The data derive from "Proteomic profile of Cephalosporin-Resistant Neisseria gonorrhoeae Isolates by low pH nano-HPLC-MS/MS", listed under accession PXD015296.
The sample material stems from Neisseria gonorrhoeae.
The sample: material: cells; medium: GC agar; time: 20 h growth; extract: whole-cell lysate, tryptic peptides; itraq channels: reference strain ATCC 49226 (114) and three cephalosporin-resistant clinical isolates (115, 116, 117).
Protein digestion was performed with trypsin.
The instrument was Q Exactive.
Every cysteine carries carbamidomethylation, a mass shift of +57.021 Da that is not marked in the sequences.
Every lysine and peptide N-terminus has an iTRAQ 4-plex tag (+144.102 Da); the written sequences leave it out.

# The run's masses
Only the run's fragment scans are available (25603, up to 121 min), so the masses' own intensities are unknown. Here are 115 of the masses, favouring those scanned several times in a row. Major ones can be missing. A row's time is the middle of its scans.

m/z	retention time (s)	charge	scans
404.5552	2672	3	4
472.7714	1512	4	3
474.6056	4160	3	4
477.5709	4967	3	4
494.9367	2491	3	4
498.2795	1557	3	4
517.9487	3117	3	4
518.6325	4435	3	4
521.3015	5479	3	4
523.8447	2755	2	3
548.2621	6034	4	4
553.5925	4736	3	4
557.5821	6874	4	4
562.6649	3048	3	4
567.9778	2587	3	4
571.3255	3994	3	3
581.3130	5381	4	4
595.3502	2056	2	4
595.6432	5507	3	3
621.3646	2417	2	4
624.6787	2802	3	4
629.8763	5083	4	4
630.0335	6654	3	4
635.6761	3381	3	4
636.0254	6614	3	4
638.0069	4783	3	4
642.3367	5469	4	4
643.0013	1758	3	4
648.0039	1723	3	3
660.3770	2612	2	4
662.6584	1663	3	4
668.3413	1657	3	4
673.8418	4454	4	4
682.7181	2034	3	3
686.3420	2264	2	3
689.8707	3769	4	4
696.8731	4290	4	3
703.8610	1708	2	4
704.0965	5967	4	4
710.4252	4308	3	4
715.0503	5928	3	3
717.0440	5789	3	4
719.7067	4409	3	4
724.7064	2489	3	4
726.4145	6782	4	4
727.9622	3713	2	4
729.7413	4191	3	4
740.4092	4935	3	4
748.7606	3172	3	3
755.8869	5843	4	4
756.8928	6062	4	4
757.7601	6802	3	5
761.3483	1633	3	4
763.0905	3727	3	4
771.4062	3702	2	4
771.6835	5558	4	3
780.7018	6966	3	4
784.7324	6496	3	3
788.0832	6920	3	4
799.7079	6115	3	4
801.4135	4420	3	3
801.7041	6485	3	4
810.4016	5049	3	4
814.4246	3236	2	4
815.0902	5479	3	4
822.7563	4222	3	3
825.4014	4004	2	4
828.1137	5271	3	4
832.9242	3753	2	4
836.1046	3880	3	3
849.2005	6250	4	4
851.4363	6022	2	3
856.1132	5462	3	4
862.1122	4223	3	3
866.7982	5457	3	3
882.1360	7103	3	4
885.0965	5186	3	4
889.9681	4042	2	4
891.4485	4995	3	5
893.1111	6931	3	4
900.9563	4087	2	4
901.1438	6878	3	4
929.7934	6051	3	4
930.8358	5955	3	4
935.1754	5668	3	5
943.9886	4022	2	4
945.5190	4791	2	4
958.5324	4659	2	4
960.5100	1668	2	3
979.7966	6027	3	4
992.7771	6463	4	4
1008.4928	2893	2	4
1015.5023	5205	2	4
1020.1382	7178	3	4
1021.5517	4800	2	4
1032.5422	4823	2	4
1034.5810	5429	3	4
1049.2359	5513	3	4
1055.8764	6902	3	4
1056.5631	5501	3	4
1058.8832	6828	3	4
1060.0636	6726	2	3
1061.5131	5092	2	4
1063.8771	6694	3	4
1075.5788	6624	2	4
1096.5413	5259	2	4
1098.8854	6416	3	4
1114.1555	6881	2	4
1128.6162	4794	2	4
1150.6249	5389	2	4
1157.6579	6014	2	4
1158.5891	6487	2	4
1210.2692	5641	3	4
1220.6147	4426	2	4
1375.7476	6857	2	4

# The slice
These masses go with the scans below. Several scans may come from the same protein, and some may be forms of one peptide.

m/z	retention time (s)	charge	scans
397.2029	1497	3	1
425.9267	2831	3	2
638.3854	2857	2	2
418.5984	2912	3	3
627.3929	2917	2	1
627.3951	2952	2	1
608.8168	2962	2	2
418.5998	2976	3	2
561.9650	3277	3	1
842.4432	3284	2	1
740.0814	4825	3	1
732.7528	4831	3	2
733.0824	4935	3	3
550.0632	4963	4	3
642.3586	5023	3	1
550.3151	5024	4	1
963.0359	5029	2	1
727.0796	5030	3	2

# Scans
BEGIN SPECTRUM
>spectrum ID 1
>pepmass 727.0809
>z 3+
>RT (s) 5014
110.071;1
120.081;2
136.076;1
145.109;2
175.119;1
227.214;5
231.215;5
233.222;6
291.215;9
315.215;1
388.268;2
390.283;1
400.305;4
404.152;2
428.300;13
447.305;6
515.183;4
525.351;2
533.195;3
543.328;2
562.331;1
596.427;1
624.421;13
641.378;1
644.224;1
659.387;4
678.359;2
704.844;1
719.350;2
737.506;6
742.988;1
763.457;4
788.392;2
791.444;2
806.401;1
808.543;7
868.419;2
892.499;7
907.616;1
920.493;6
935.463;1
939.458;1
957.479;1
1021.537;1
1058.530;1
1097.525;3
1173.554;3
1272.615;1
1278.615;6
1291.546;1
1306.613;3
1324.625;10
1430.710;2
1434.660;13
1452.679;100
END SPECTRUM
Interpreted peaks: 291.215 [y1 +K]; 390.283 [y2 +V]; 447.305 [y3 +G]; 562.331 [y4 +D]; 659.387 [y5 +P]; 957.479 [y8 +N[Ammonia-loss]NS]; 1058.530 [y9 +T]; 1173.554 [y10 +D]; 1272.615 [y11 +V]; 315.215 [b2 +LG]; 428.300 [b3 +I]; 525.351 [b4 +P]; 624.421 [b5 +V]; 737.506 [b6 +I]; 808.543 [b7 +A]; 907.616 [b8 +V]; 641.378 [y5-H2O]; 939.458 [y8-H2O]; 400.305 [a3]; 596.427 [a5]; 145.109 [tag ion]
Match: LGIPVIAVVDTN[Ammonia-loss]NSPDGVK
Est. probability: 35%
Next best: LGIPVIAVVDTNN[Ammonia-loss]SPDGVK (35%)
Source protein: Small ribosomal subunit protein uS2 (rpsB, Q5F5F3), if the peptide is right

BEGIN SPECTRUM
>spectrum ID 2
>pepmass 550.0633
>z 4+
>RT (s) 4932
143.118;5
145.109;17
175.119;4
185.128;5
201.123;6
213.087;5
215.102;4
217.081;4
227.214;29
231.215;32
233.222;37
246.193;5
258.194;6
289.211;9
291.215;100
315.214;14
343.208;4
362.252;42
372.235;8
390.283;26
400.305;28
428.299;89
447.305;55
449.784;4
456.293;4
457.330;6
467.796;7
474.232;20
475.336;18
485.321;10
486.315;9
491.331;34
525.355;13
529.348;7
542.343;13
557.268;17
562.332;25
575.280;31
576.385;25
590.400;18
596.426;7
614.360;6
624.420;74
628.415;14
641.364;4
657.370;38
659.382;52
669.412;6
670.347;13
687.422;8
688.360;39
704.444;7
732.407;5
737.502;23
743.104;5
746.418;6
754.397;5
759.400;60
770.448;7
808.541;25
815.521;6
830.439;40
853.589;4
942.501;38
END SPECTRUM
Interpreted peaks: 291.215 [y1 +K]; 390.283 [y2 +V]; 447.305 [y3 +G]; 562.332 [y4 +D]; 659.382 [y5 +P]; 746.418 [y6 +S]; 258.194 [b1 +L]; 315.214 [b2 +G]; 428.299 [b3 +I]; 525.355 [b4 +P]; 624.420 [b5 +V]; 737.502 [b6 +I]; 808.541 [b7 +A]; 400.305 [a3]; 596.426 [a5]; 185.128 [internal IA]; 213.087 [internal PD]; 215.102 [internal VD]; 217.081 [internal DT]; 145.109 [tag ion]
Match: LGIPVIAVVDTN[Deamidated]NSPDGVK
Est. probability: 45%
Next best: LGIPVIAVVDTNN[Deamidated]SPDGVK (45%)
Source protein: Small ribosomal subunit protein uS2 (rpsB, Q5F5F3)

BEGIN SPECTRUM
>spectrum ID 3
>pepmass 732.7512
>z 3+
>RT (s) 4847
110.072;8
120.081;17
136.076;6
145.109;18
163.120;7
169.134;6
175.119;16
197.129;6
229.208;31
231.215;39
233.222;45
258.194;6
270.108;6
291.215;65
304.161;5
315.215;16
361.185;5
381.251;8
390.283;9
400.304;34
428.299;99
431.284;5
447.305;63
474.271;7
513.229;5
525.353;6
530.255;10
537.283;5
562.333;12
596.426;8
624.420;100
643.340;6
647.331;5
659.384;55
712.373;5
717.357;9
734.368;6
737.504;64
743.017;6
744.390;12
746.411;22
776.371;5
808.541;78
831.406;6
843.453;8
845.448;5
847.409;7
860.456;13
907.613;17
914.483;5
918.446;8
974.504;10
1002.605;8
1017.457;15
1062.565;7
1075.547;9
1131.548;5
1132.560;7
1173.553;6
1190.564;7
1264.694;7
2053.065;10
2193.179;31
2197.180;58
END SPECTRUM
Interpreted peaks: 291.215 [y1 +K]; 390.283 [y2 +V]; 447.305 [y3 +G]; 562.333 [y4 +D]; 659.384 [y5 +P]; 746.411 [y6 +S]; 860.456 [y7 +N]; 974.504 [y8 +N]; 1075.547 [y9 +T]; 258.194 [b1 +L]; 315.215 [b2 +G]; 428.299 [b3 +I]; 525.353 [b4 +P]; 624.420 [b5 +V]; 737.504 [b6 +I]; 808.541 [b7 +A]; 907.613 [b8 +V]; 1173.553 [y10-NH3]; 400.304 [a3]; 596.426 [a5]; 169.134 [internal PV-CO]; 197.129 [internal PV]; 270.108 [internal PDG]; 381.251 [internal PVIA]; 145.109 [tag ion]
Match: LGIPVIAVVDTNNSPDGVK
Est. probability: 99%
Next best: n/a
Source protein: Small ribosomal subunit protein uS2 (rpsB, Q5F5F3)

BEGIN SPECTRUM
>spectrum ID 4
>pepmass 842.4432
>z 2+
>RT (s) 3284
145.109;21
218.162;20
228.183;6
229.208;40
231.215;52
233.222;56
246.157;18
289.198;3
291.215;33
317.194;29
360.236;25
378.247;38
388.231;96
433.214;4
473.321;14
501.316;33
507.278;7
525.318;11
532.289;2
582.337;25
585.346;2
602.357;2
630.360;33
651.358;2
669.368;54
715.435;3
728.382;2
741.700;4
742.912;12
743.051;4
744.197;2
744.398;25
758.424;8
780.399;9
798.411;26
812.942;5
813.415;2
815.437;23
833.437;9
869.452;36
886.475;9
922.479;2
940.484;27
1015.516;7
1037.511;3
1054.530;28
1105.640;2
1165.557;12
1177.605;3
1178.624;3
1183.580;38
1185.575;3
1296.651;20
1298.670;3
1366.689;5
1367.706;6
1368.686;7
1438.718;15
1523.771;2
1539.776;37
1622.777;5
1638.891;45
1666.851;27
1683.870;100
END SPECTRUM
Interpreted peaks: 291.215 [y1 +K]; 378.247 [y2 +S]; 525.318 [y3 +F]; 582.337 [y4 +G]; 669.368 [y5 +S]; 798.411 [y6 +E]; 869.452 [y7 +A]; 940.484 [y8 +A]; 1054.530 [y9 +N]; 1183.580 [y10 +E]; 1296.651 [y11 +L]; 1438.718 [y13 +AA]; 246.157 [b1 +T]; 317.194 [b2 +A]; 388.231 [b3 +A]; 501.316 [b4 +L]; 630.360 [b5 +E]; 744.398 [b6 +N]; 815.437 [b7 +A]; 886.475 [b8 +A]; 1015.516 [b9 +E]; 651.358 [y5-H2O]; 780.399 [y6-H2O]; 922.479 [y8-H2O]; 1037.511 [y9-NH3]; 1165.557 [y10-H2O]; 218.162 [a1]; 289.198 [a2]; 360.236 [a3]; 473.321 [a4]; 833.437 [precursor-H2O(2+)]; 1683.870 [precursor]; 145.109 [tag ion]
Match: TAALENAAESGFSK
Est. probability: 99%
Next best: n/a
Source protein: Small ribosomal subunit protein uS2 (rpsB, Q5F5F3)

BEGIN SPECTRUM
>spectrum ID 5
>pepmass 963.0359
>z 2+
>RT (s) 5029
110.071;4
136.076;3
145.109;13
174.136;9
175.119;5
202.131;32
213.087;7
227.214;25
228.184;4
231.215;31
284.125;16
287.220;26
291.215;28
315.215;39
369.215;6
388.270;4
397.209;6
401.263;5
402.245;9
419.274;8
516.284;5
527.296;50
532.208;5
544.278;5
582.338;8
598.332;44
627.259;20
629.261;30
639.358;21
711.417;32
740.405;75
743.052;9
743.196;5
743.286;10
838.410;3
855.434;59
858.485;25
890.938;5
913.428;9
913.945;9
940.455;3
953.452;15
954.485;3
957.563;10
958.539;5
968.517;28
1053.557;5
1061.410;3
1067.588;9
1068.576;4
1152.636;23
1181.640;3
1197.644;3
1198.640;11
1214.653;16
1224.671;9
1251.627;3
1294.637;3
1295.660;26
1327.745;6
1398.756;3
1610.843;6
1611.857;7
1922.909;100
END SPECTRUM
Interpreted peaks: 291.215 [y1 +K]; 419.274 [y2 +Q]; 582.338 [y3 +Y]; 639.358 [y4 +G]; 740.405 [y5 +T]; 855.434 [y6 +D]; 968.517 [y7 +I]; 1067.588 [y8 +V]; 1214.653 [y9 +F]; 1327.745 [y10 +I]; 1610.843 [y13 +PDA]; 202.131 [b1 +G]; 315.215 [b2 +L]; 527.296 [b4 +PD]; 598.332 [b5 +A]; 711.417 [b6 +I]; 858.485 [b7 +F]; 401.263 [y2-H2O]; 402.245 [y2-NH3]; 838.410 [y6-NH3]; 174.136 [a1]; 287.220 [a2]; 213.087 [internal PD]; 284.125 [internal PDA]; 397.209 [internal LPDA]; 544.278 [internal PDAIF]; 136.076 [Y immonium]; 145.109 [tag ion]; 1611.857 [y13+i]
Match: GLPDAIFVIDTGYQK
Est. probability: 99%
Next best: n/a
Source protein: Small ribosomal subunit protein uS2 (rpsB, Q5F5F3)

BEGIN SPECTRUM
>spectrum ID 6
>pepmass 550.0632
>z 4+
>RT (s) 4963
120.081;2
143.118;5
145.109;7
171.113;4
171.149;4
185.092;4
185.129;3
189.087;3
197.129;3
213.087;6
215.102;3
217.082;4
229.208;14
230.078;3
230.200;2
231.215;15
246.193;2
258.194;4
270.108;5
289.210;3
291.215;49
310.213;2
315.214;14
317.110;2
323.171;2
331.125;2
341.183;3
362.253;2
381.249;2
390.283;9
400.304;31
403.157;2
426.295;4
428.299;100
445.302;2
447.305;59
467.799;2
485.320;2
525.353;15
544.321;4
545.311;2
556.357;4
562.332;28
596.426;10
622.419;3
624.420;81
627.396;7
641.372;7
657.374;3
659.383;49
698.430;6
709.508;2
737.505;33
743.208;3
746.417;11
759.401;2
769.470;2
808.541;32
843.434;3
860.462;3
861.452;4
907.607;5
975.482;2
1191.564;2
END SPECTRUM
Relative to scan 3, the neutral mass is about 0.99 Da heavier. Recurring here: that scan's b8, y1, y2, y3, y4, y5, y6 and y7. Moved by the same mass: scan 3's y8 to 975.482.
Interpreted peaks: 291.215 [y1 +K]; 390.283 [y2 +V]; 447.305 [y3 +G]; 562.332 [y4 +D]; 659.383 [y5 +P]; 746.417 [y6 +S]; 860.462 [y7 +N]; 975.482 [y8 +N[Deamidated]]; 1191.564 [y10 +DT]; 258.194 [b1 +L]; 315.214 [b2 +G]; 428.299 [b3 +I]; 525.353 [b4 +P]; 624.420 [b5 +V]; 737.505 [b6 +I]; 808.541 [b7 +A]; 907.607 [b8 +V]; 544.321 [y4-H2O]; 641.372 [y5-H2O]; 843.434 [y7-NH3]; 230.200 [a1]; 400.304 [a3]; 596.426 [a5]; 709.508 [a6]; 143.118 [internal GI-CO]; 171.113 [internal GI]; 185.092 [internal SP]; 185.129 [internal IA]; 189.087 [internal DT-CO]; 197.129 [internal PV]; 213.087 [internal PD]; 215.102 [internal VD]; 217.082 [internal DT]; 230.078 [internal N[Deamidated]N]; 270.108 [internal PDG]; 310.213 [internal IPV]; 317.110 [internal N[Deamidated]NS]; 331.125 [internal TN[Deamidated]N]; 381.249 [internal PVIA]; 145.109 [tag ion]
Match: LGIPVIAVVDTN[Deamidated]NSPDGVK
Est. probability: 65%
Next best: LGIPVIAVVDTNN[Deamidated]SPDGVK (30%)
Source protein: Small ribosomal subunit protein uS2 (rpsB, Q5F5F3)

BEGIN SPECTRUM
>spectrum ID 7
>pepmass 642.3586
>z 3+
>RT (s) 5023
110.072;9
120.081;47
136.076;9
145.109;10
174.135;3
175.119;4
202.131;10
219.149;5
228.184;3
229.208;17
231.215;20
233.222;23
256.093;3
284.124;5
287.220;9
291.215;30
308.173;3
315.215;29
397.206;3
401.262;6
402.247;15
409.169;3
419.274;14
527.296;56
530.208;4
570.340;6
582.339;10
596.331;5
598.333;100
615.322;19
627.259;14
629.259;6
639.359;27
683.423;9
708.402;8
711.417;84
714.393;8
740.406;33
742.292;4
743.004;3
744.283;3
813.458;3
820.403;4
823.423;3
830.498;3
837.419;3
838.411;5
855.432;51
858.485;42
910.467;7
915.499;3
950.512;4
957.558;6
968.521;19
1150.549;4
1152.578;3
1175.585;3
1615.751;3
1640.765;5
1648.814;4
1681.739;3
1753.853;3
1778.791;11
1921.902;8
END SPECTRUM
Same neutral mass as scan 5, at another charge and at about the same time. Recurring here: scan 5's b7, y1, y2, y3, y4, y5, y6 and y7.
Interpreted peaks: 291.215 [y1 +K]; 419.274 [y2 +Q]; 582.339 [y3 +Y]; 639.359 [y4 +G]; 740.406 [y5 +T]; 855.432 [y6 +D]; 968.521 [y7 +I]; 202.131 [b1 +G]; 315.215 [b2 +L]; 527.296 [b4 +PD]; 598.333 [b5 +A]; 711.417 [b6 +I]; 858.485 [b7 +F]; 957.558 [b8 +V]; 401.262 [y2-H2O]; 402.247 [y2-NH3]; 837.419 [y6-H2O]; 838.411 [y6-NH3]; 950.512 [y7-H2O]; 174.135 [a1]; 287.220 [a2]; 570.340 [a5]; 683.423 [a6]; 284.124 [internal PDA]; 397.206 [internal LPDA]; 120.081 [F immonium]; 136.076 [Y immonium]; 145.109 [tag ion]
Match: GLPDAIFVIDTGYQK
Est. probability: 99%
Next best: n/a
Source protein: Small ribosomal subunit protein uS2 (rpsB, Q5F5F3)

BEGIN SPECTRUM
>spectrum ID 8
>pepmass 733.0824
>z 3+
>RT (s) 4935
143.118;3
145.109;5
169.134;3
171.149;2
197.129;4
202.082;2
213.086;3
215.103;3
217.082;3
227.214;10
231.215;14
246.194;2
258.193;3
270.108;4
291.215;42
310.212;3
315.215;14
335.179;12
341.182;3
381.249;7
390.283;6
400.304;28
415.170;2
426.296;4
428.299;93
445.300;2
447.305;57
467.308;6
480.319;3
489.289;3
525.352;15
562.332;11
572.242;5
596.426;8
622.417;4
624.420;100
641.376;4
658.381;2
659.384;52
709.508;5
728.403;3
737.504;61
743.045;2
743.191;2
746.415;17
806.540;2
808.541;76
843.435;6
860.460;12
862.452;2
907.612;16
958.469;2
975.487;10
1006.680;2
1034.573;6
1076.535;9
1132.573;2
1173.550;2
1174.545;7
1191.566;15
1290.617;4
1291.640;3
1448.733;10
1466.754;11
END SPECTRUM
Relative to scan 3, the neutral mass is about 0.99 Da heavier. The peaks in common include that scan's b8, y1, y2, y3, y4, y5, y6 and y7. Shifted by that mass: scan 3's y8 to 975.487, y9 to 1076.535.
Interpreted peaks: 291.215 [y1 +K]; 390.283 [y2 +V]; 447.305 [y3 +G]; 562.332 [y4 +D]; 659.384 [y5 +P]; 746.415 [y6 +S]; 860.460 [y7 +N]; 975.487 [y8 +N[Deamidated]]; 1076.535 [y9 +T]; 1191.566 [y10 +D]; 258.193 [b1 +L]; 315.215 [b2 +G]; 428.299 [b3 +I]; 525.352 [b4 +P]; 624.420 [b5 +V]; 737.504 [b6 +I]; 808.541 [b7 +A]; 907.612 [b8 +V]; 1006.680 [b9 +V]; 641.376 [y5-H2O]; 728.403 [y6-H2O]; 843.435 [y7-NH3]; 958.469 [y8-NH3]; 1173.550 [y10-H2O]; 1174.545 [y10-NH3]; 400.304 [a3]; 596.426 [a5]; 709.508 [a6]; 169.134 [internal PV-CO]; 197.129 [internal PV]; 202.082 [internal NS]; 213.086 [internal PD]; 215.103 [internal VD]; 217.082 [internal DT]; 270.108 [internal PDG]; 310.212 [internal IPV]; 381.249 [internal PVIA]; 480.319 [internal PVIAV]; 145.109 [tag ion]
Match: LGIPVIAVVDTN[Deamidated]NSPDGVK
Est. probability: 98%
Next best: n/a
Source protein: Small ribosomal subunit protein uS2 (rpsB, Q5F5F3)

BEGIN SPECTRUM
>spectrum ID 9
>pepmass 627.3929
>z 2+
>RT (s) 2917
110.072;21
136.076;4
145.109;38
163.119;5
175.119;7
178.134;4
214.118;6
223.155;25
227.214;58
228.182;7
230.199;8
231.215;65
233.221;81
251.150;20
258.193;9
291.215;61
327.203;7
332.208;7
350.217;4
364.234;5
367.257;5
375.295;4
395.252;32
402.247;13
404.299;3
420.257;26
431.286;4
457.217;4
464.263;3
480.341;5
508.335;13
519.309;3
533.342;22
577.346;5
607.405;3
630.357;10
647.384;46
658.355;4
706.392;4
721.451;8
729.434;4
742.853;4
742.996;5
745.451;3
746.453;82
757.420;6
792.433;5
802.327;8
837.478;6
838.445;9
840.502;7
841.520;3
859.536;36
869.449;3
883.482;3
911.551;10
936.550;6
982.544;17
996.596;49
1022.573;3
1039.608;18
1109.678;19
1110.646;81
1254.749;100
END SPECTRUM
Interpreted peaks: 291.215 [y1 +K]; 420.257 [y2 +E]; 533.342 [y3 +L]; 647.384 [y4 +N]; 746.453 [y5 +V]; 859.536 [y6 +I]; 996.596 [y7 +H]; 258.193 [b1 +I]; 395.252 [b2 +H]; 508.335 [b3 +I]; 607.405 [b4 +V]; 721.451 [b5 +N]; 402.247 [y2-H2O]; 630.357 [y4-NH3]; 841.520 [y6-H2O]; 230.199 [a1]; 367.257 [a2]; 480.341 [a3]; 327.203 [internal IVN]; 350.217 [internal HIV]; 464.263 [internal HIVN]; 110.072 [H immonium]; 145.109 [tag ion]
Match: IHIVNLEK
Est. probability: 99%
Next best: n/a
Source protein: Small ribosomal subunit protein uS2 (rpsB, Q5F5F3)

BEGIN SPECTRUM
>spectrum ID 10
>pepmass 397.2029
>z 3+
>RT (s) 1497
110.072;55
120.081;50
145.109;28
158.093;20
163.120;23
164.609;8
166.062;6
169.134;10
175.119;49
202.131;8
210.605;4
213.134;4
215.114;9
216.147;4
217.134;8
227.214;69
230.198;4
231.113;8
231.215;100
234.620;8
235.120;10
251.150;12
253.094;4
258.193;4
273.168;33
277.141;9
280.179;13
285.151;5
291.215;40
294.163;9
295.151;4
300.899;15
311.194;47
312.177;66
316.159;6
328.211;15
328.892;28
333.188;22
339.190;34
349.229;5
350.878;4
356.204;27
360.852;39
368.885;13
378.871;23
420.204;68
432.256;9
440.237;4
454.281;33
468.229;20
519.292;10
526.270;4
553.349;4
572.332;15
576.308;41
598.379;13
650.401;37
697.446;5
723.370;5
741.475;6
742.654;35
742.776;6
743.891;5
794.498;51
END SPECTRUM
Interpreted peaks: 175.119 [y1 +R]; 312.177 [y2 +H]; 526.270 [y4 +VD]; 216.147 [b1 +A]; 273.168 [b2 +G]; 420.204 [b3 +M[Oxidation]]; 158.093 [y1-NH3]; 295.151 [y2-NH3]; 356.204 [b3-CH4SO]; 110.072 [H immonium]; 120.081 [F immonium]; 145.109 [tag ion]
Match: AGM[Oxidation]PFVDHR
Est. probability: 99%
Next best: n/a
Source protein: Small ribosomal subunit protein uS2 (rpsB, Q5F5F3)
Probable second peptide in the scan: GHEFGSVTGR (3+, m/z 397.54): 333.188 [y3]; 339.190 [b2]; 432.256 [y4]; 519.292 [y5]; 576.308 [y6]

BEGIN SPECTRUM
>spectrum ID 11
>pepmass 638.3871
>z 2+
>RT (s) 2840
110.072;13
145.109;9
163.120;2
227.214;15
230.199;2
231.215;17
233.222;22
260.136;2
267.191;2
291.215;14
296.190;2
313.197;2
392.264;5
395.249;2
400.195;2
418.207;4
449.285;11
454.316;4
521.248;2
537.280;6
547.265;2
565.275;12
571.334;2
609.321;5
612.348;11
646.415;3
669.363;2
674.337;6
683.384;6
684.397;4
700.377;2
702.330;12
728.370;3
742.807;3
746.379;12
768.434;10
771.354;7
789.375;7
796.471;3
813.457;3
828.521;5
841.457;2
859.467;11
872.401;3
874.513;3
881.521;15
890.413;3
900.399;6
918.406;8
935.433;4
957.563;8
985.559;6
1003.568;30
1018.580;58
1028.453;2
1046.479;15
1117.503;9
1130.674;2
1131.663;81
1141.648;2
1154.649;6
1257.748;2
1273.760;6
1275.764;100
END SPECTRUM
Against scan 9, the neutral mass is about 21.99 Da heavier. The peaks in common include that scan's b2 and y1. Shifted by that mass: scan 9's y4 to 669.363, y5 to 768.434, y6 to 881.521, y7 to 1018.580.
Interpreted peaks: 291.215 [y1 +K]; 669.363 [y4 +NLE[Cation:Na]]; 768.434 [y5 +V]; 881.521 [y6 +I]; 1018.580 [y7 +H]; 395.249 [b2 +IH]; 985.559 [b7]; 230.199 [a1]; 957.563 [a7]; 1275.764 [precursor]; 110.072 [H immonium]; 145.109 [tag ion]
Match: IHIVNLEK with a sodium ion in place of a proton (+21.982 Da) (unlocalised)
Est. probability: 90%
Next best: n/a
Source protein: Small ribosomal subunit protein uS2 (rpsB, Q5F5F3)

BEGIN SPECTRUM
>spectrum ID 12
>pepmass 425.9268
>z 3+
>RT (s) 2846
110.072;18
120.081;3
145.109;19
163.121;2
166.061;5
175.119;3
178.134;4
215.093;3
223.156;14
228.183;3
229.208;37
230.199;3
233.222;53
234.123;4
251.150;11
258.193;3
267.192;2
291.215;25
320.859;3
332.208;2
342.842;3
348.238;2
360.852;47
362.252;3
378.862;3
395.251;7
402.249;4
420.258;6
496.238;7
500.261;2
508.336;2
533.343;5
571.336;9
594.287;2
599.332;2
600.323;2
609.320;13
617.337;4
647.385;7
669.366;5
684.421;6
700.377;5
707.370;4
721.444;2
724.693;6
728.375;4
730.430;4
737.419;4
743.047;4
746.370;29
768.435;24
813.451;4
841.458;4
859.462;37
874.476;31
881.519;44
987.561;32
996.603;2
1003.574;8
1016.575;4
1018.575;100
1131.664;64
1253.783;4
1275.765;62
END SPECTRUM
Same neutral mass as scan 11, in a different charge state and at about the same time. The peaks in common include that scan's b2, y1, y4, y5, y6 and y7.
Interpreted peaks: 291.215 [y1 +K]; 669.366 [y4 +NLE[Cation:Na]]; 768.435 [y5 +V]; 881.519 [y6 +I]; 1018.575 [y7 +H]; 258.193 [b1 +I]; 395.251 [b2 +H]; 508.336 [b3 +I]; 721.444 [b5 +VN]; 230.199 [a1]; 1275.765 [precursor]; 110.072 [H immonium]; 145.109 [tag ion]
Match: IHIVNLEK and a sodium ion in place of a proton (+21.982 Da), position not fixed by the fragments
Est. probability: 90%
Next best: n/a
Source protein: Small ribosomal subunit protein uS2 (rpsB, Q5F5F3)

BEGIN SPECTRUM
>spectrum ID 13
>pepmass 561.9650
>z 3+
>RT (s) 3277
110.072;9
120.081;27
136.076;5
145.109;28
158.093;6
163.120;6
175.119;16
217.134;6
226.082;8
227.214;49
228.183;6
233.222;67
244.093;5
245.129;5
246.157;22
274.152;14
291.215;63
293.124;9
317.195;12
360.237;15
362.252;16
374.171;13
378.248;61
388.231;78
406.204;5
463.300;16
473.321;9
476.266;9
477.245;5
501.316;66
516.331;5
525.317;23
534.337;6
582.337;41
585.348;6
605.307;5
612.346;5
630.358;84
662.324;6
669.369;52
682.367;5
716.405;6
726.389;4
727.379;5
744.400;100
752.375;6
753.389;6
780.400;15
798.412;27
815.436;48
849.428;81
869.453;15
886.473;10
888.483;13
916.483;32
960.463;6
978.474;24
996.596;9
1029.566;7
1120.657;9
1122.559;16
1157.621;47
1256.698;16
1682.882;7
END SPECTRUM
Same neutral mass as scan 4, at another charge and at about the same time. The peaks in common include scan 4's b8, y1, y2, y3, y4, y5, y6 and y7.
Interpreted peaks: 291.215 [y1 +K]; 378.248 [y2 +S]; 525.317 [y3 +F]; 582.337 [y4 +G]; 669.369 [y5 +S]; 798.412 [y6 +E]; 869.453 [y7 +A]; 246.157 [b1 +T]; 317.195 [b2 +A]; 388.231 [b3 +A]; 501.316 [b4 +L]; 630.358 [b5 +E]; 744.400 [b6 +N]; 815.436 [b7 +A]; 886.473 [b8 +A]; 780.400 [y6-H2O]; 612.346 [b5-H2O]; 726.389 [b6-H2O]; 727.379 [b6-NH3]; 360.237 [a3]; 473.321 [a4]; 716.405 [a6]; 226.082 [internal EN-H2O]; 244.093 [internal EN]; 120.081 [F immonium]; 145.109 [tag ion]
Match: TAALENAAESGFSK
Est. probability: 99%
Next best: n/a
Source protein: Small ribosomal subunit protein uS2 (rpsB, Q5F5F3)

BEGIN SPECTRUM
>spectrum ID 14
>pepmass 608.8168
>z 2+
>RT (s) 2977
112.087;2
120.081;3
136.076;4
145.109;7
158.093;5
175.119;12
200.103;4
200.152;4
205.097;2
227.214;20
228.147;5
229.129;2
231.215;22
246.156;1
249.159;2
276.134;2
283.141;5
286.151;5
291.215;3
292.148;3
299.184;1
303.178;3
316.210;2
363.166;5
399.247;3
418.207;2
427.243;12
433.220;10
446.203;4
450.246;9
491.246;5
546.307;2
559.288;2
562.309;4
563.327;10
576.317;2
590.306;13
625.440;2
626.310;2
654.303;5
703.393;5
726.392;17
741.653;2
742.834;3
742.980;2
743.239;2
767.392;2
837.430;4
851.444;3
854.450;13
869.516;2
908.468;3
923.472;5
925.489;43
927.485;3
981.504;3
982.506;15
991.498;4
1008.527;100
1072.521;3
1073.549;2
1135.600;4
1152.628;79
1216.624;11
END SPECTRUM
Interpreted peaks: 175.119 [y1 +R]; 246.156 [y2 +A]; 303.178 [y3 +G]; 450.246 [y4 +F]; 563.327 [y5 +I]; 726.392 [y6 +Y]; 854.450 [y7 +Q]; 925.489 [y8 +A]; 292.148 [b1 +M[Oxidation]]; 491.246 [b3 +AQ]; 654.303 [b4 +Y]; 767.392 [b5 +I]; 158.093 [y1-NH3]; 228.147 [y2-H2O]; 229.129 [y2-NH3]; 286.151 [y3-NH3]; 433.220 [y4-NH3]; 546.307 [y5-NH3]; 837.430 [y7-NH3]; 908.468 [y8-NH3]; 299.184 [b2-CH4SO]; 427.243 [b3-CH4SO]; 590.306 [b4-CH4SO]; 703.393 [b5-CH4SO]; 626.310 [a4]; 1216.624 [precursor]; 276.134 [internal FGA]; 363.166 [internal AQY]; 112.087 [R-NH3 immonium]; 120.081 [F immonium]; 136.076 [Y immonium]; 145.109 [tag ion]
Match: M[Oxidation]AQYIFGAR
Est. probability: 99%
Next best: n/a
Source protein: Small ribosomal subunit protein uS2 (rpsB, Q5F5F3)

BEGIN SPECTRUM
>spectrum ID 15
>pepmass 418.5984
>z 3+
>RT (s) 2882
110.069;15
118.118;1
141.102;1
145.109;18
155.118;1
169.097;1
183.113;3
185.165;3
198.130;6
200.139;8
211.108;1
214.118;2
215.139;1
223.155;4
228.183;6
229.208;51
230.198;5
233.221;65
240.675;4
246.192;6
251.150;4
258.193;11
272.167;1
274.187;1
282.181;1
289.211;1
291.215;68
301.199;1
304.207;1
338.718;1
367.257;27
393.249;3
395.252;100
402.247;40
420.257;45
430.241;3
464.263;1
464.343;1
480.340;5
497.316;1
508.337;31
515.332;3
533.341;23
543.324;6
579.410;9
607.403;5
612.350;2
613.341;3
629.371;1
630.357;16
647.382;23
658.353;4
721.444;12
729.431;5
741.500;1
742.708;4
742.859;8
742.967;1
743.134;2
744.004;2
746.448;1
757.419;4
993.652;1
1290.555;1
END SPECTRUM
The same neutral mass as scan 9, at another charge. Shared peaks include that scan's b3, b4, b5, y1, y2, y3, y4 and y5.
Interpreted peaks: 291.215 [y1 +K]; 420.257 [y2 +E]; 533.341 [y3 +L]; 647.382 [y4 +N]; 746.448 [y5 +V]; 258.193 [b1 +I]; 395.252 [b2 +H]; 198.130 [b2(2+)]; 508.337 [b3 +I]; 607.403 [b4 +V]; 304.207 [b4(2+)]; 721.444 [b5 +N]; 274.187 [y1-NH3]; 402.247 [y2-H2O]; 515.332 [y3-H2O]; 629.371 [y4-H2O]; 630.357 [y4-NH3]; 729.431 [y5-NH3]; 230.198 [a1]; 367.257 [a2]; 480.340 [a3]; 579.410 [a4]; 214.118 [internal VN]; 223.155 [internal HI-CO]; 251.150 [internal HI]; 464.263 [internal HIVN]; 110.069 [H immonium]; 145.109 [tag ion]
Match: IHIVNLEK
Est. probability: 99%
Next best: n/a
Source protein: Small ribosomal subunit protein uS2 (rpsB, Q5F5F3)

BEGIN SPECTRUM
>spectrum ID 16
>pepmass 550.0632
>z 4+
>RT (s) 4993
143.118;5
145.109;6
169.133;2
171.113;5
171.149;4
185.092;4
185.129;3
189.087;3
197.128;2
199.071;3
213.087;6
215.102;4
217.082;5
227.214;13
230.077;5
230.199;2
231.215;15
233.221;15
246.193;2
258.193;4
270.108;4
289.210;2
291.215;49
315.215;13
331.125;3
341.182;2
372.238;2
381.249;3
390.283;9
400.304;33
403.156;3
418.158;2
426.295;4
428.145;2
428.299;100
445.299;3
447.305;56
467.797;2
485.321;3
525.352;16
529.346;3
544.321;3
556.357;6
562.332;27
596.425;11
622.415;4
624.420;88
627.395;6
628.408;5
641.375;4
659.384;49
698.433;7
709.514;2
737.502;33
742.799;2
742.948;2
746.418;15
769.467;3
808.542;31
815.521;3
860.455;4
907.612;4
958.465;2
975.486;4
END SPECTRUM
Same neutral mass as scan 8, at another charge. The peaks in common include that scan's y1, y2, y3, y4, y5, y6, y7 and y8.
Interpreted peaks: 291.215 [y1 +K]; 390.283 [y2 +V]; 447.305 [y3 +G]; 562.332 [y4 +D]; 659.384 [y5 +P]; 746.418 [y6 +S]; 860.455 [y7 +N]; 975.486 [y8 +N[Deamidated]]; 258.193 [b1 +L]; 315.215 [b2 +G]; 428.299 [b3 +I]; 525.352 [b4 +P]; 624.420 [b5 +V]; 737.502 [b6 +I]; 808.542 [b7 +A]; 907.612 [b8 +V]; 544.321 [y4-H2O]; 641.375 [y5-H2O]; 958.465 [y8-NH3]; 230.199 [a1]; 400.304 [a3]; 596.425 [a5]; 709.514 [a6]; 143.118 [internal GI-CO]; 169.133 [internal PV-CO]; 171.113 [internal GI]; 185.092 [internal SP]; 185.129 [internal IA]; 189.087 [internal DT-CO]; 197.128 [internal PV]; 199.071 [internal DT-H2O]; 213.087 [internal PD]; 215.102 [internal VD]; 217.082 [internal DT]; 230.077 [internal N[Deamidated]N]; 270.108 [internal PDG]; 331.125 [internal TN[Deamidated]N]; 381.249 [internal PVIA]; 418.158 [internal TN[Deamidated]NS]; 145.109 [tag ion]
Match: LGIPVIAVVDTN[Deamidated]NSPDGVK
Est. probability: 80%
Next best: LGIPVIAVVDTNN[Deamidated]SPDGVK (20%)
Source protein: Small ribosomal subunit protein uS2 (rpsB, Q5F5F3)

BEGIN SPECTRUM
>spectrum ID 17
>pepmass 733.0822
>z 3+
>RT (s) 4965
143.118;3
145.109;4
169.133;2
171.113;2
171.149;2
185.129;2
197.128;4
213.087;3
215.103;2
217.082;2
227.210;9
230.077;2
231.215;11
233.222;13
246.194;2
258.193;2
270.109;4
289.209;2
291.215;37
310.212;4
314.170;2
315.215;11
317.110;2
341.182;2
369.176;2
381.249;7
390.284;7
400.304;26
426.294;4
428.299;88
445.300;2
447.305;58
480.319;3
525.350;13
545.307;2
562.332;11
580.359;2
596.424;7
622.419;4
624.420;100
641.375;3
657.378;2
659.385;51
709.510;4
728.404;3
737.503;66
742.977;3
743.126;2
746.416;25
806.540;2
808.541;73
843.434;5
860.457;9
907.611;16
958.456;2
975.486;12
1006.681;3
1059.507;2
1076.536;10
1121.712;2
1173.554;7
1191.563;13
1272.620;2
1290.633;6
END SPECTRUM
Same precursor as scan 8. Shared peaks include scan 8's y3, y4, y5, y6, y7, y8, y9 and y10.
Interpreted peaks: 291.215 [y1 +K]; 390.284 [y2 +V]; 447.305 [y3 +G]; 562.332 [y4 +D]; 659.385 [y5 +P]; 746.416 [y6 +S]; 860.457 [y7 +N]; 975.486 [y8 +N[Deamidated]]; 1076.536 [y9 +T]; 1191.563 [y10 +D]; 1290.633 [y11 +V]; 258.193 [b1 +L]; 315.215 [b2 +G]; 428.299 [b3 +I]; 525.350 [b4 +P]; 624.420 [b5 +V]; 737.503 [b6 +I]; 808.541 [b7 +A]; 907.611 [b8 +V]; 1006.681 [b9 +V]; 1121.712 [b10 +D]; 545.307 [y4-NH3]; 641.375 [y5-H2O]; 728.404 [y6-H2O]; 843.434 [y7-NH3]; 958.456 [y8-NH3]; 1059.507 [y9-NH3]; 1173.554 [y10-H2O]; 1272.620 [y11-H2O]; 400.304 [a3]; 596.424 [a5]; 709.510 [a6]; 143.118 [internal GI-CO]; 169.133 [internal PV-CO]; 171.113 [internal GI]; 185.129 [internal IA]; 197.128 [internal PV]; 213.087 [internal PD]; 215.103 [internal VD]; 217.082 [internal DT]; 230.077 [internal N[Deamidated]N]; 270.109 [internal PDG]; 310.212 [internal IPV]; 314.170 [internal VVD]; 317.110 [internal N[Deamidated]NS]; 369.176 [internal PDGV]; 381.249 [internal PVIA]; 480.319 [internal PVIAV]; 145.109 [tag ion]
Match: LGIPVIAVVDTN[Deamidated]NSPDGVK
Est. probability: 90%
Next best: LGIPVIAVVDTNN[Deamidated]SPDGVK (5%)
Source protein: Small ribosomal subunit protein uS2 (rpsB, Q5F5F3)

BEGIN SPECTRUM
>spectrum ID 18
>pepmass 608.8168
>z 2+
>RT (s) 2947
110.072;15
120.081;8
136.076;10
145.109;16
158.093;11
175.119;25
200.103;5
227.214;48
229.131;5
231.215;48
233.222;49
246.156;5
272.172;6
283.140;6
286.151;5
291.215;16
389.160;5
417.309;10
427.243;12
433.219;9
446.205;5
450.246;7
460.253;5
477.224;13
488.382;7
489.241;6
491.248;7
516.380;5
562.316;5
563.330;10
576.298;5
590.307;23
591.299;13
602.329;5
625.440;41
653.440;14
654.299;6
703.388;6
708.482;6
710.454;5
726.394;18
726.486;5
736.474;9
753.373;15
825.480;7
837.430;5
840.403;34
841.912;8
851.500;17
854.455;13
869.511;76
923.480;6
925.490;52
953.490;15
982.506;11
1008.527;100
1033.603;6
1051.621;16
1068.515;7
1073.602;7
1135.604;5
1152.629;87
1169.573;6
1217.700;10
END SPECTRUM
Same precursor as scan 14. Recurring here: that scan's b4, y1, y2, y4, y5, y6, y7 and y8.
Interpreted peaks: 175.119 [y1 +R]; 246.156 [y2 +A]; 450.246 [y4 +FG]; 563.330 [y5 +I]; 726.394 [y6 +Y]; 854.455 [y7 +Q]; 925.490 [y8 +A]; 654.299 [b4]; 158.093 [y1-NH3]; 229.131 [y2-NH3]; 286.151 [y3-NH3]; 433.219 [y4-NH3]; 837.430 [y7-NH3]; 427.243 [b3-CH4SO]; 703.388 [b5-CH4SO]; 120.081 [F immonium]; 136.076 [Y immonium]; 145.109 [tag ion]
Match: M[Oxidation]AQYIFGAR
Est. probability: 99%
Next best: n/a
Source protein: Small ribosomal subunit protein uS2 (rpsB, Q5F5F3)
Probable second peptide in the scan: KVHTDISYLACAR (3+, m/z 608.00): 477.224 [y4]; 590.307 [y5]; 753.373 [y6]; 840.403 [y7]; 869.511 [b5]; 953.490 [y8]; 1068.515 [y9]

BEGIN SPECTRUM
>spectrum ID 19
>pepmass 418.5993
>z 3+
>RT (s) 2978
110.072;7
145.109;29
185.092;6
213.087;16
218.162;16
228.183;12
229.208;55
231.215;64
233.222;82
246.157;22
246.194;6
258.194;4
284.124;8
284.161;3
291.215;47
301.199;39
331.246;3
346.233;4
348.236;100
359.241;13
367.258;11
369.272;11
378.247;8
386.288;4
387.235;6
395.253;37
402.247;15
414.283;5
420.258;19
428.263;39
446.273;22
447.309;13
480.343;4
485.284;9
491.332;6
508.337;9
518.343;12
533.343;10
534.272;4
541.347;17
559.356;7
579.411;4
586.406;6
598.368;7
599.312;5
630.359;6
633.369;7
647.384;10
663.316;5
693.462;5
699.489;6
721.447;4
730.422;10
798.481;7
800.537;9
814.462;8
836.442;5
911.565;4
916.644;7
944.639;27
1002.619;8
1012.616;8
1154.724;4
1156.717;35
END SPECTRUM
Same precursor as scan 15, but 2 min later. Shared peaks include that scan's b1, b2, b3, b5, y1, y2, y3 and y4.
Interpreted peaks: 291.215 [y1 +K]; 420.258 [y2 +E]; 533.343 [y3 +L]; 647.384 [y4 +N]; 258.194 [b1 +I]; 395.253 [b2 +H]; 508.337 [b3 +I]; 721.447 [b5 +VN]; 402.247 [y2-H2O]; 630.359 [y4-NH3]; 367.258 [a2]; 480.343 [a3]; 110.072 [H immonium]; 145.109 [tag ion]
Match: IHIVNLEK
Est. probability: 99%
Next best: n/a
Source protein: Small ribosomal subunit protein uS2 (rpsB, Q5F5F3)
Probable second peptide in the scan: TISIIKPDAVGK (4+, m/z 419.27): 348.236 [y2]; 359.241 [b2]; 446.273 [b3]; 518.343 [y4]; 559.356 [b4]; 633.369 [y5]; 730.422 [y6]; 944.639 [b6]; 1002.619 [y7]; 1156.717 [b8]

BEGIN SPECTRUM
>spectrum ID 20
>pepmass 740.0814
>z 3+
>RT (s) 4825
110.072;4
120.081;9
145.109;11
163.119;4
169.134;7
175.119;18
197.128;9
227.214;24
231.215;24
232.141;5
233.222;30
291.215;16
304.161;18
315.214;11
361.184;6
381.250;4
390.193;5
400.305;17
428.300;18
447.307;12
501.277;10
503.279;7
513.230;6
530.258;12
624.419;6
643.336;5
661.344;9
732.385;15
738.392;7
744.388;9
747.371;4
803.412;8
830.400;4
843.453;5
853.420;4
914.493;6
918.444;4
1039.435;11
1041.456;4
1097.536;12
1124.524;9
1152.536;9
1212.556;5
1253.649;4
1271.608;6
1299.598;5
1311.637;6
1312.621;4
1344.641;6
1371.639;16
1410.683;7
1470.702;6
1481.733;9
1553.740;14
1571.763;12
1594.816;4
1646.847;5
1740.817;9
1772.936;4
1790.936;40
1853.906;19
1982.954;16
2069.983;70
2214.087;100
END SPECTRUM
Against scan 3, the neutral mass is about 21.99 Da heavier. Recurring here: scan 3's b2, b3, b5, y1 and y3.
Interpreted peaks: 291.215 [y1 +K]; 447.307 [y3 +GV]; 1212.556 [y10]; 1311.637 [y11 +V]; 1410.683 [y12 +V]; 1481.733 [y13 +A]; 1594.816 [y14 +I]; 1790.936 [y16 +PV]; 315.214 [b2 +LG]; 428.300 [b3 +I]; 624.419 [b5 +PV]; 1772.936 [y16-H2O]; 400.305 [a3]; 145.109 [tag ion]
Match: LGIPVIAVVDTNNSPDGVK, carrying a sodium ion in place of a proton (+21.982 Da) at an undetermined site
Est. probability: 90%
Next best: n/a
Source protein: Small ribosomal subunit protein uS2 (rpsB, Q5F5F3)

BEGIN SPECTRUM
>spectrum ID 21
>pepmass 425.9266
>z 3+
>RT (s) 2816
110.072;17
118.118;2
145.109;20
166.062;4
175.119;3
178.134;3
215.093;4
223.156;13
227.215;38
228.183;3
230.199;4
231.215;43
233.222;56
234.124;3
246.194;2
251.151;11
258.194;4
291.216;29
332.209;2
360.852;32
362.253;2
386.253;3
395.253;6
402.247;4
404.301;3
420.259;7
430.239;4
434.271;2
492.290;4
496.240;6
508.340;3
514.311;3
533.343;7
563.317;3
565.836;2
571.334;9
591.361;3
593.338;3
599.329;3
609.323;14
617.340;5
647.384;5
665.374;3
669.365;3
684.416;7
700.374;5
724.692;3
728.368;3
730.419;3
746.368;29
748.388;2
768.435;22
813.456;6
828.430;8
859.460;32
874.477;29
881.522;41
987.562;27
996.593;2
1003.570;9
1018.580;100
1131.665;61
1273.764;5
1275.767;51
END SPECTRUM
Same neutral mass and time as scan 11, whose b2, y4, y5, y6 and y7 are here too. So this is probably the same peptide, although on its own this scan gives no match.
Interpreted peaks: none made
Match: not identified

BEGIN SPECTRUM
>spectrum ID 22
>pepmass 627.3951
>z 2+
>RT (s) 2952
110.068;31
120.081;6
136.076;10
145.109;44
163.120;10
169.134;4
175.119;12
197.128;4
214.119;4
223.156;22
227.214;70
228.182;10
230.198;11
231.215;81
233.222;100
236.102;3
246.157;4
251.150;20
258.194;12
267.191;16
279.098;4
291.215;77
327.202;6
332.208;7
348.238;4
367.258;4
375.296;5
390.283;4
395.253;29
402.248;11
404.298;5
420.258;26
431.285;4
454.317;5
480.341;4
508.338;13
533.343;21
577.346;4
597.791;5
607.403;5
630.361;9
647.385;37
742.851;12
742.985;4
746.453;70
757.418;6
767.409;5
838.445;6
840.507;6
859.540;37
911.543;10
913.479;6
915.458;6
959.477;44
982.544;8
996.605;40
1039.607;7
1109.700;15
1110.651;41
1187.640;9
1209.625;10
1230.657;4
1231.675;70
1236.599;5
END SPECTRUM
Same neutral mass as scan 19, at another charge and at about the same time. Recurring here: scan 19's b1, b2, b3, y1, y2, y3 and y4.
Interpreted peaks: 291.215 [y1 +K]; 420.258 [y2 +E]; 533.343 [y3 +L]; 647.385 [y4 +N]; 746.453 [y5 +V]; 859.540 [y6 +I]; 996.605 [y7 +H]; 258.194 [b1 +I]; 395.253 [b2 +H]; 508.338 [b3 +I]; 607.403 [b4 +V]; 402.248 [y2-H2O]; 630.361 [y4-NH3]; 230.198 [a1]; 367.258 [a2]; 480.341 [a3]; 327.202 [internal IVN]; 145.109 [tag ion]
Match: IHIVNLEK
Est. probability: 99%
Next best: n/a
Source protein: Small ribosomal subunit protein uS2 (rpsB, Q5F5F3)

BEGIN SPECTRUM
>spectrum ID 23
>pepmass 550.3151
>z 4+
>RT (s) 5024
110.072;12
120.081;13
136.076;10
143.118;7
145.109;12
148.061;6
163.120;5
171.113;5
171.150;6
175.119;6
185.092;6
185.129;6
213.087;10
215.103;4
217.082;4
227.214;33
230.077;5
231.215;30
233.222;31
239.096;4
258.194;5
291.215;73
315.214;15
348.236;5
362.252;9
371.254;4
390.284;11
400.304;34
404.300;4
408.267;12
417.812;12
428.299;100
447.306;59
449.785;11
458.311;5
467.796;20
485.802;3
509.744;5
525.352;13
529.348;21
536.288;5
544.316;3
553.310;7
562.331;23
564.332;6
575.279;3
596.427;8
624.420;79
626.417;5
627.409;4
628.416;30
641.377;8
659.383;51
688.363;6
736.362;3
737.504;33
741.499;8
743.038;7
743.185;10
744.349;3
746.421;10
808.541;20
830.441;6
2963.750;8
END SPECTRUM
Interpreted peaks: 291.215 [y1 +K]; 390.284 [y2 +V]; 447.306 [y3 +G]; 562.331 [y4 +D]; 659.383 [y5 +P]; 746.421 [y6 +S]; 258.194 [b1 +L]; 315.214 [b2 +G]; 428.299 [b3 +I]; 525.352 [b4 +P]; 624.420 [b5 +V]; 737.504 [b6 +I]; 808.541 [b7 +A]; 544.316 [y4-H2O]; 641.377 [y5-H2O]; 400.304 [a3]; 596.427 [a5]; 143.118 [internal GI-CO]; 171.113 [internal GI]; 185.092 [internal SP]; 185.129 [internal IA]; 213.087 [internal PD]; 215.103 [internal VD]; 217.082 [internal DT]; 230.077 [internal N[Deamidated]N]; 145.109 [tag ion]
Match: LGIPVIAVVDTN[Deamidated]NSPDGVK via the M+1 peak
Est. probability: 45%
Next best: LGIPVIAVVDTNN[Deamidated]SPDGVK via the M+1 peak (40%); LGIPVIAVVDTNNSPDGVK via the M+2 peak (5%)
Source protein: Small ribosomal subunit protein uS2 (rpsB, Q5F5F3)

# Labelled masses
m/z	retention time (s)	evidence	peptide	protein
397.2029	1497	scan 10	AGM[Oxidation]PFVDHR	rpsB
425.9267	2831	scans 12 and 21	IHIVNLEK, carrying a sodium ion in place of a proton (+21.982 Da) at an undetermined site	rpsB
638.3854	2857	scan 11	IHIVNLEK and a sodium ion in place of a proton (+21.982 Da), position not fixed by the fragments	rpsB
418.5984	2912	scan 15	IHIVNLEK	rpsB
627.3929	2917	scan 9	IHIVNLEK	rpsB
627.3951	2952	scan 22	IHIVNLEK	rpsB
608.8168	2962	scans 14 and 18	M[Oxidation]AQYIFGAR	rpsB
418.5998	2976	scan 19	IHIVNLEK	rpsB
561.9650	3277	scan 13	TAALENAAESGFSK	rpsB
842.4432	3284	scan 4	TAALENAAESGFSK	rpsB
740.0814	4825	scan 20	LGIPVIAVVDTNNSPDGVK, carrying a sodium ion in place of a proton (+21.982 Da) at an undetermined site	rpsB
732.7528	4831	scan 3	LGIPVIAVVDTNNSPDGVK	rpsB
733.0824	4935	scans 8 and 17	LGIPVIAVVDTN[Deamidated]NSPDGVK	rpsB
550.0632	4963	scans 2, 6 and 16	LGIPVIAVVDTN[Deamidated]NSPDGVK (site uncertain)	rpsB
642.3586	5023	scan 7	GLPDAIFVIDTGYQK	rpsB
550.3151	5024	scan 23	LGIPVIAVVDTN[Deamidated]NSPDGVK via the M+1 peak (uncertain)	rpsB
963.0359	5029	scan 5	GLPDAIFVIDTGYQK	rpsB
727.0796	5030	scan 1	LGIPVIAVVDTN[Ammonia-loss]NSPDGVK (only a guess)	rpsB, if the peptide is right

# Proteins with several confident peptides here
- Scans 2, 3, 4, 5, 6, 7, 8, 9, 10, 11, 12, 13, 14, 15, 16, 17, 18, 19, 20, 22 and 23: 6 peptides of Small ribosomal subunit protein uS2 (rpsB, Q5F5F3). These scans cover residues 27-35, 38-45, 87-95, 118-131, 156-170 and 179-197 of its 242 residues. Scan 1 may belong here too.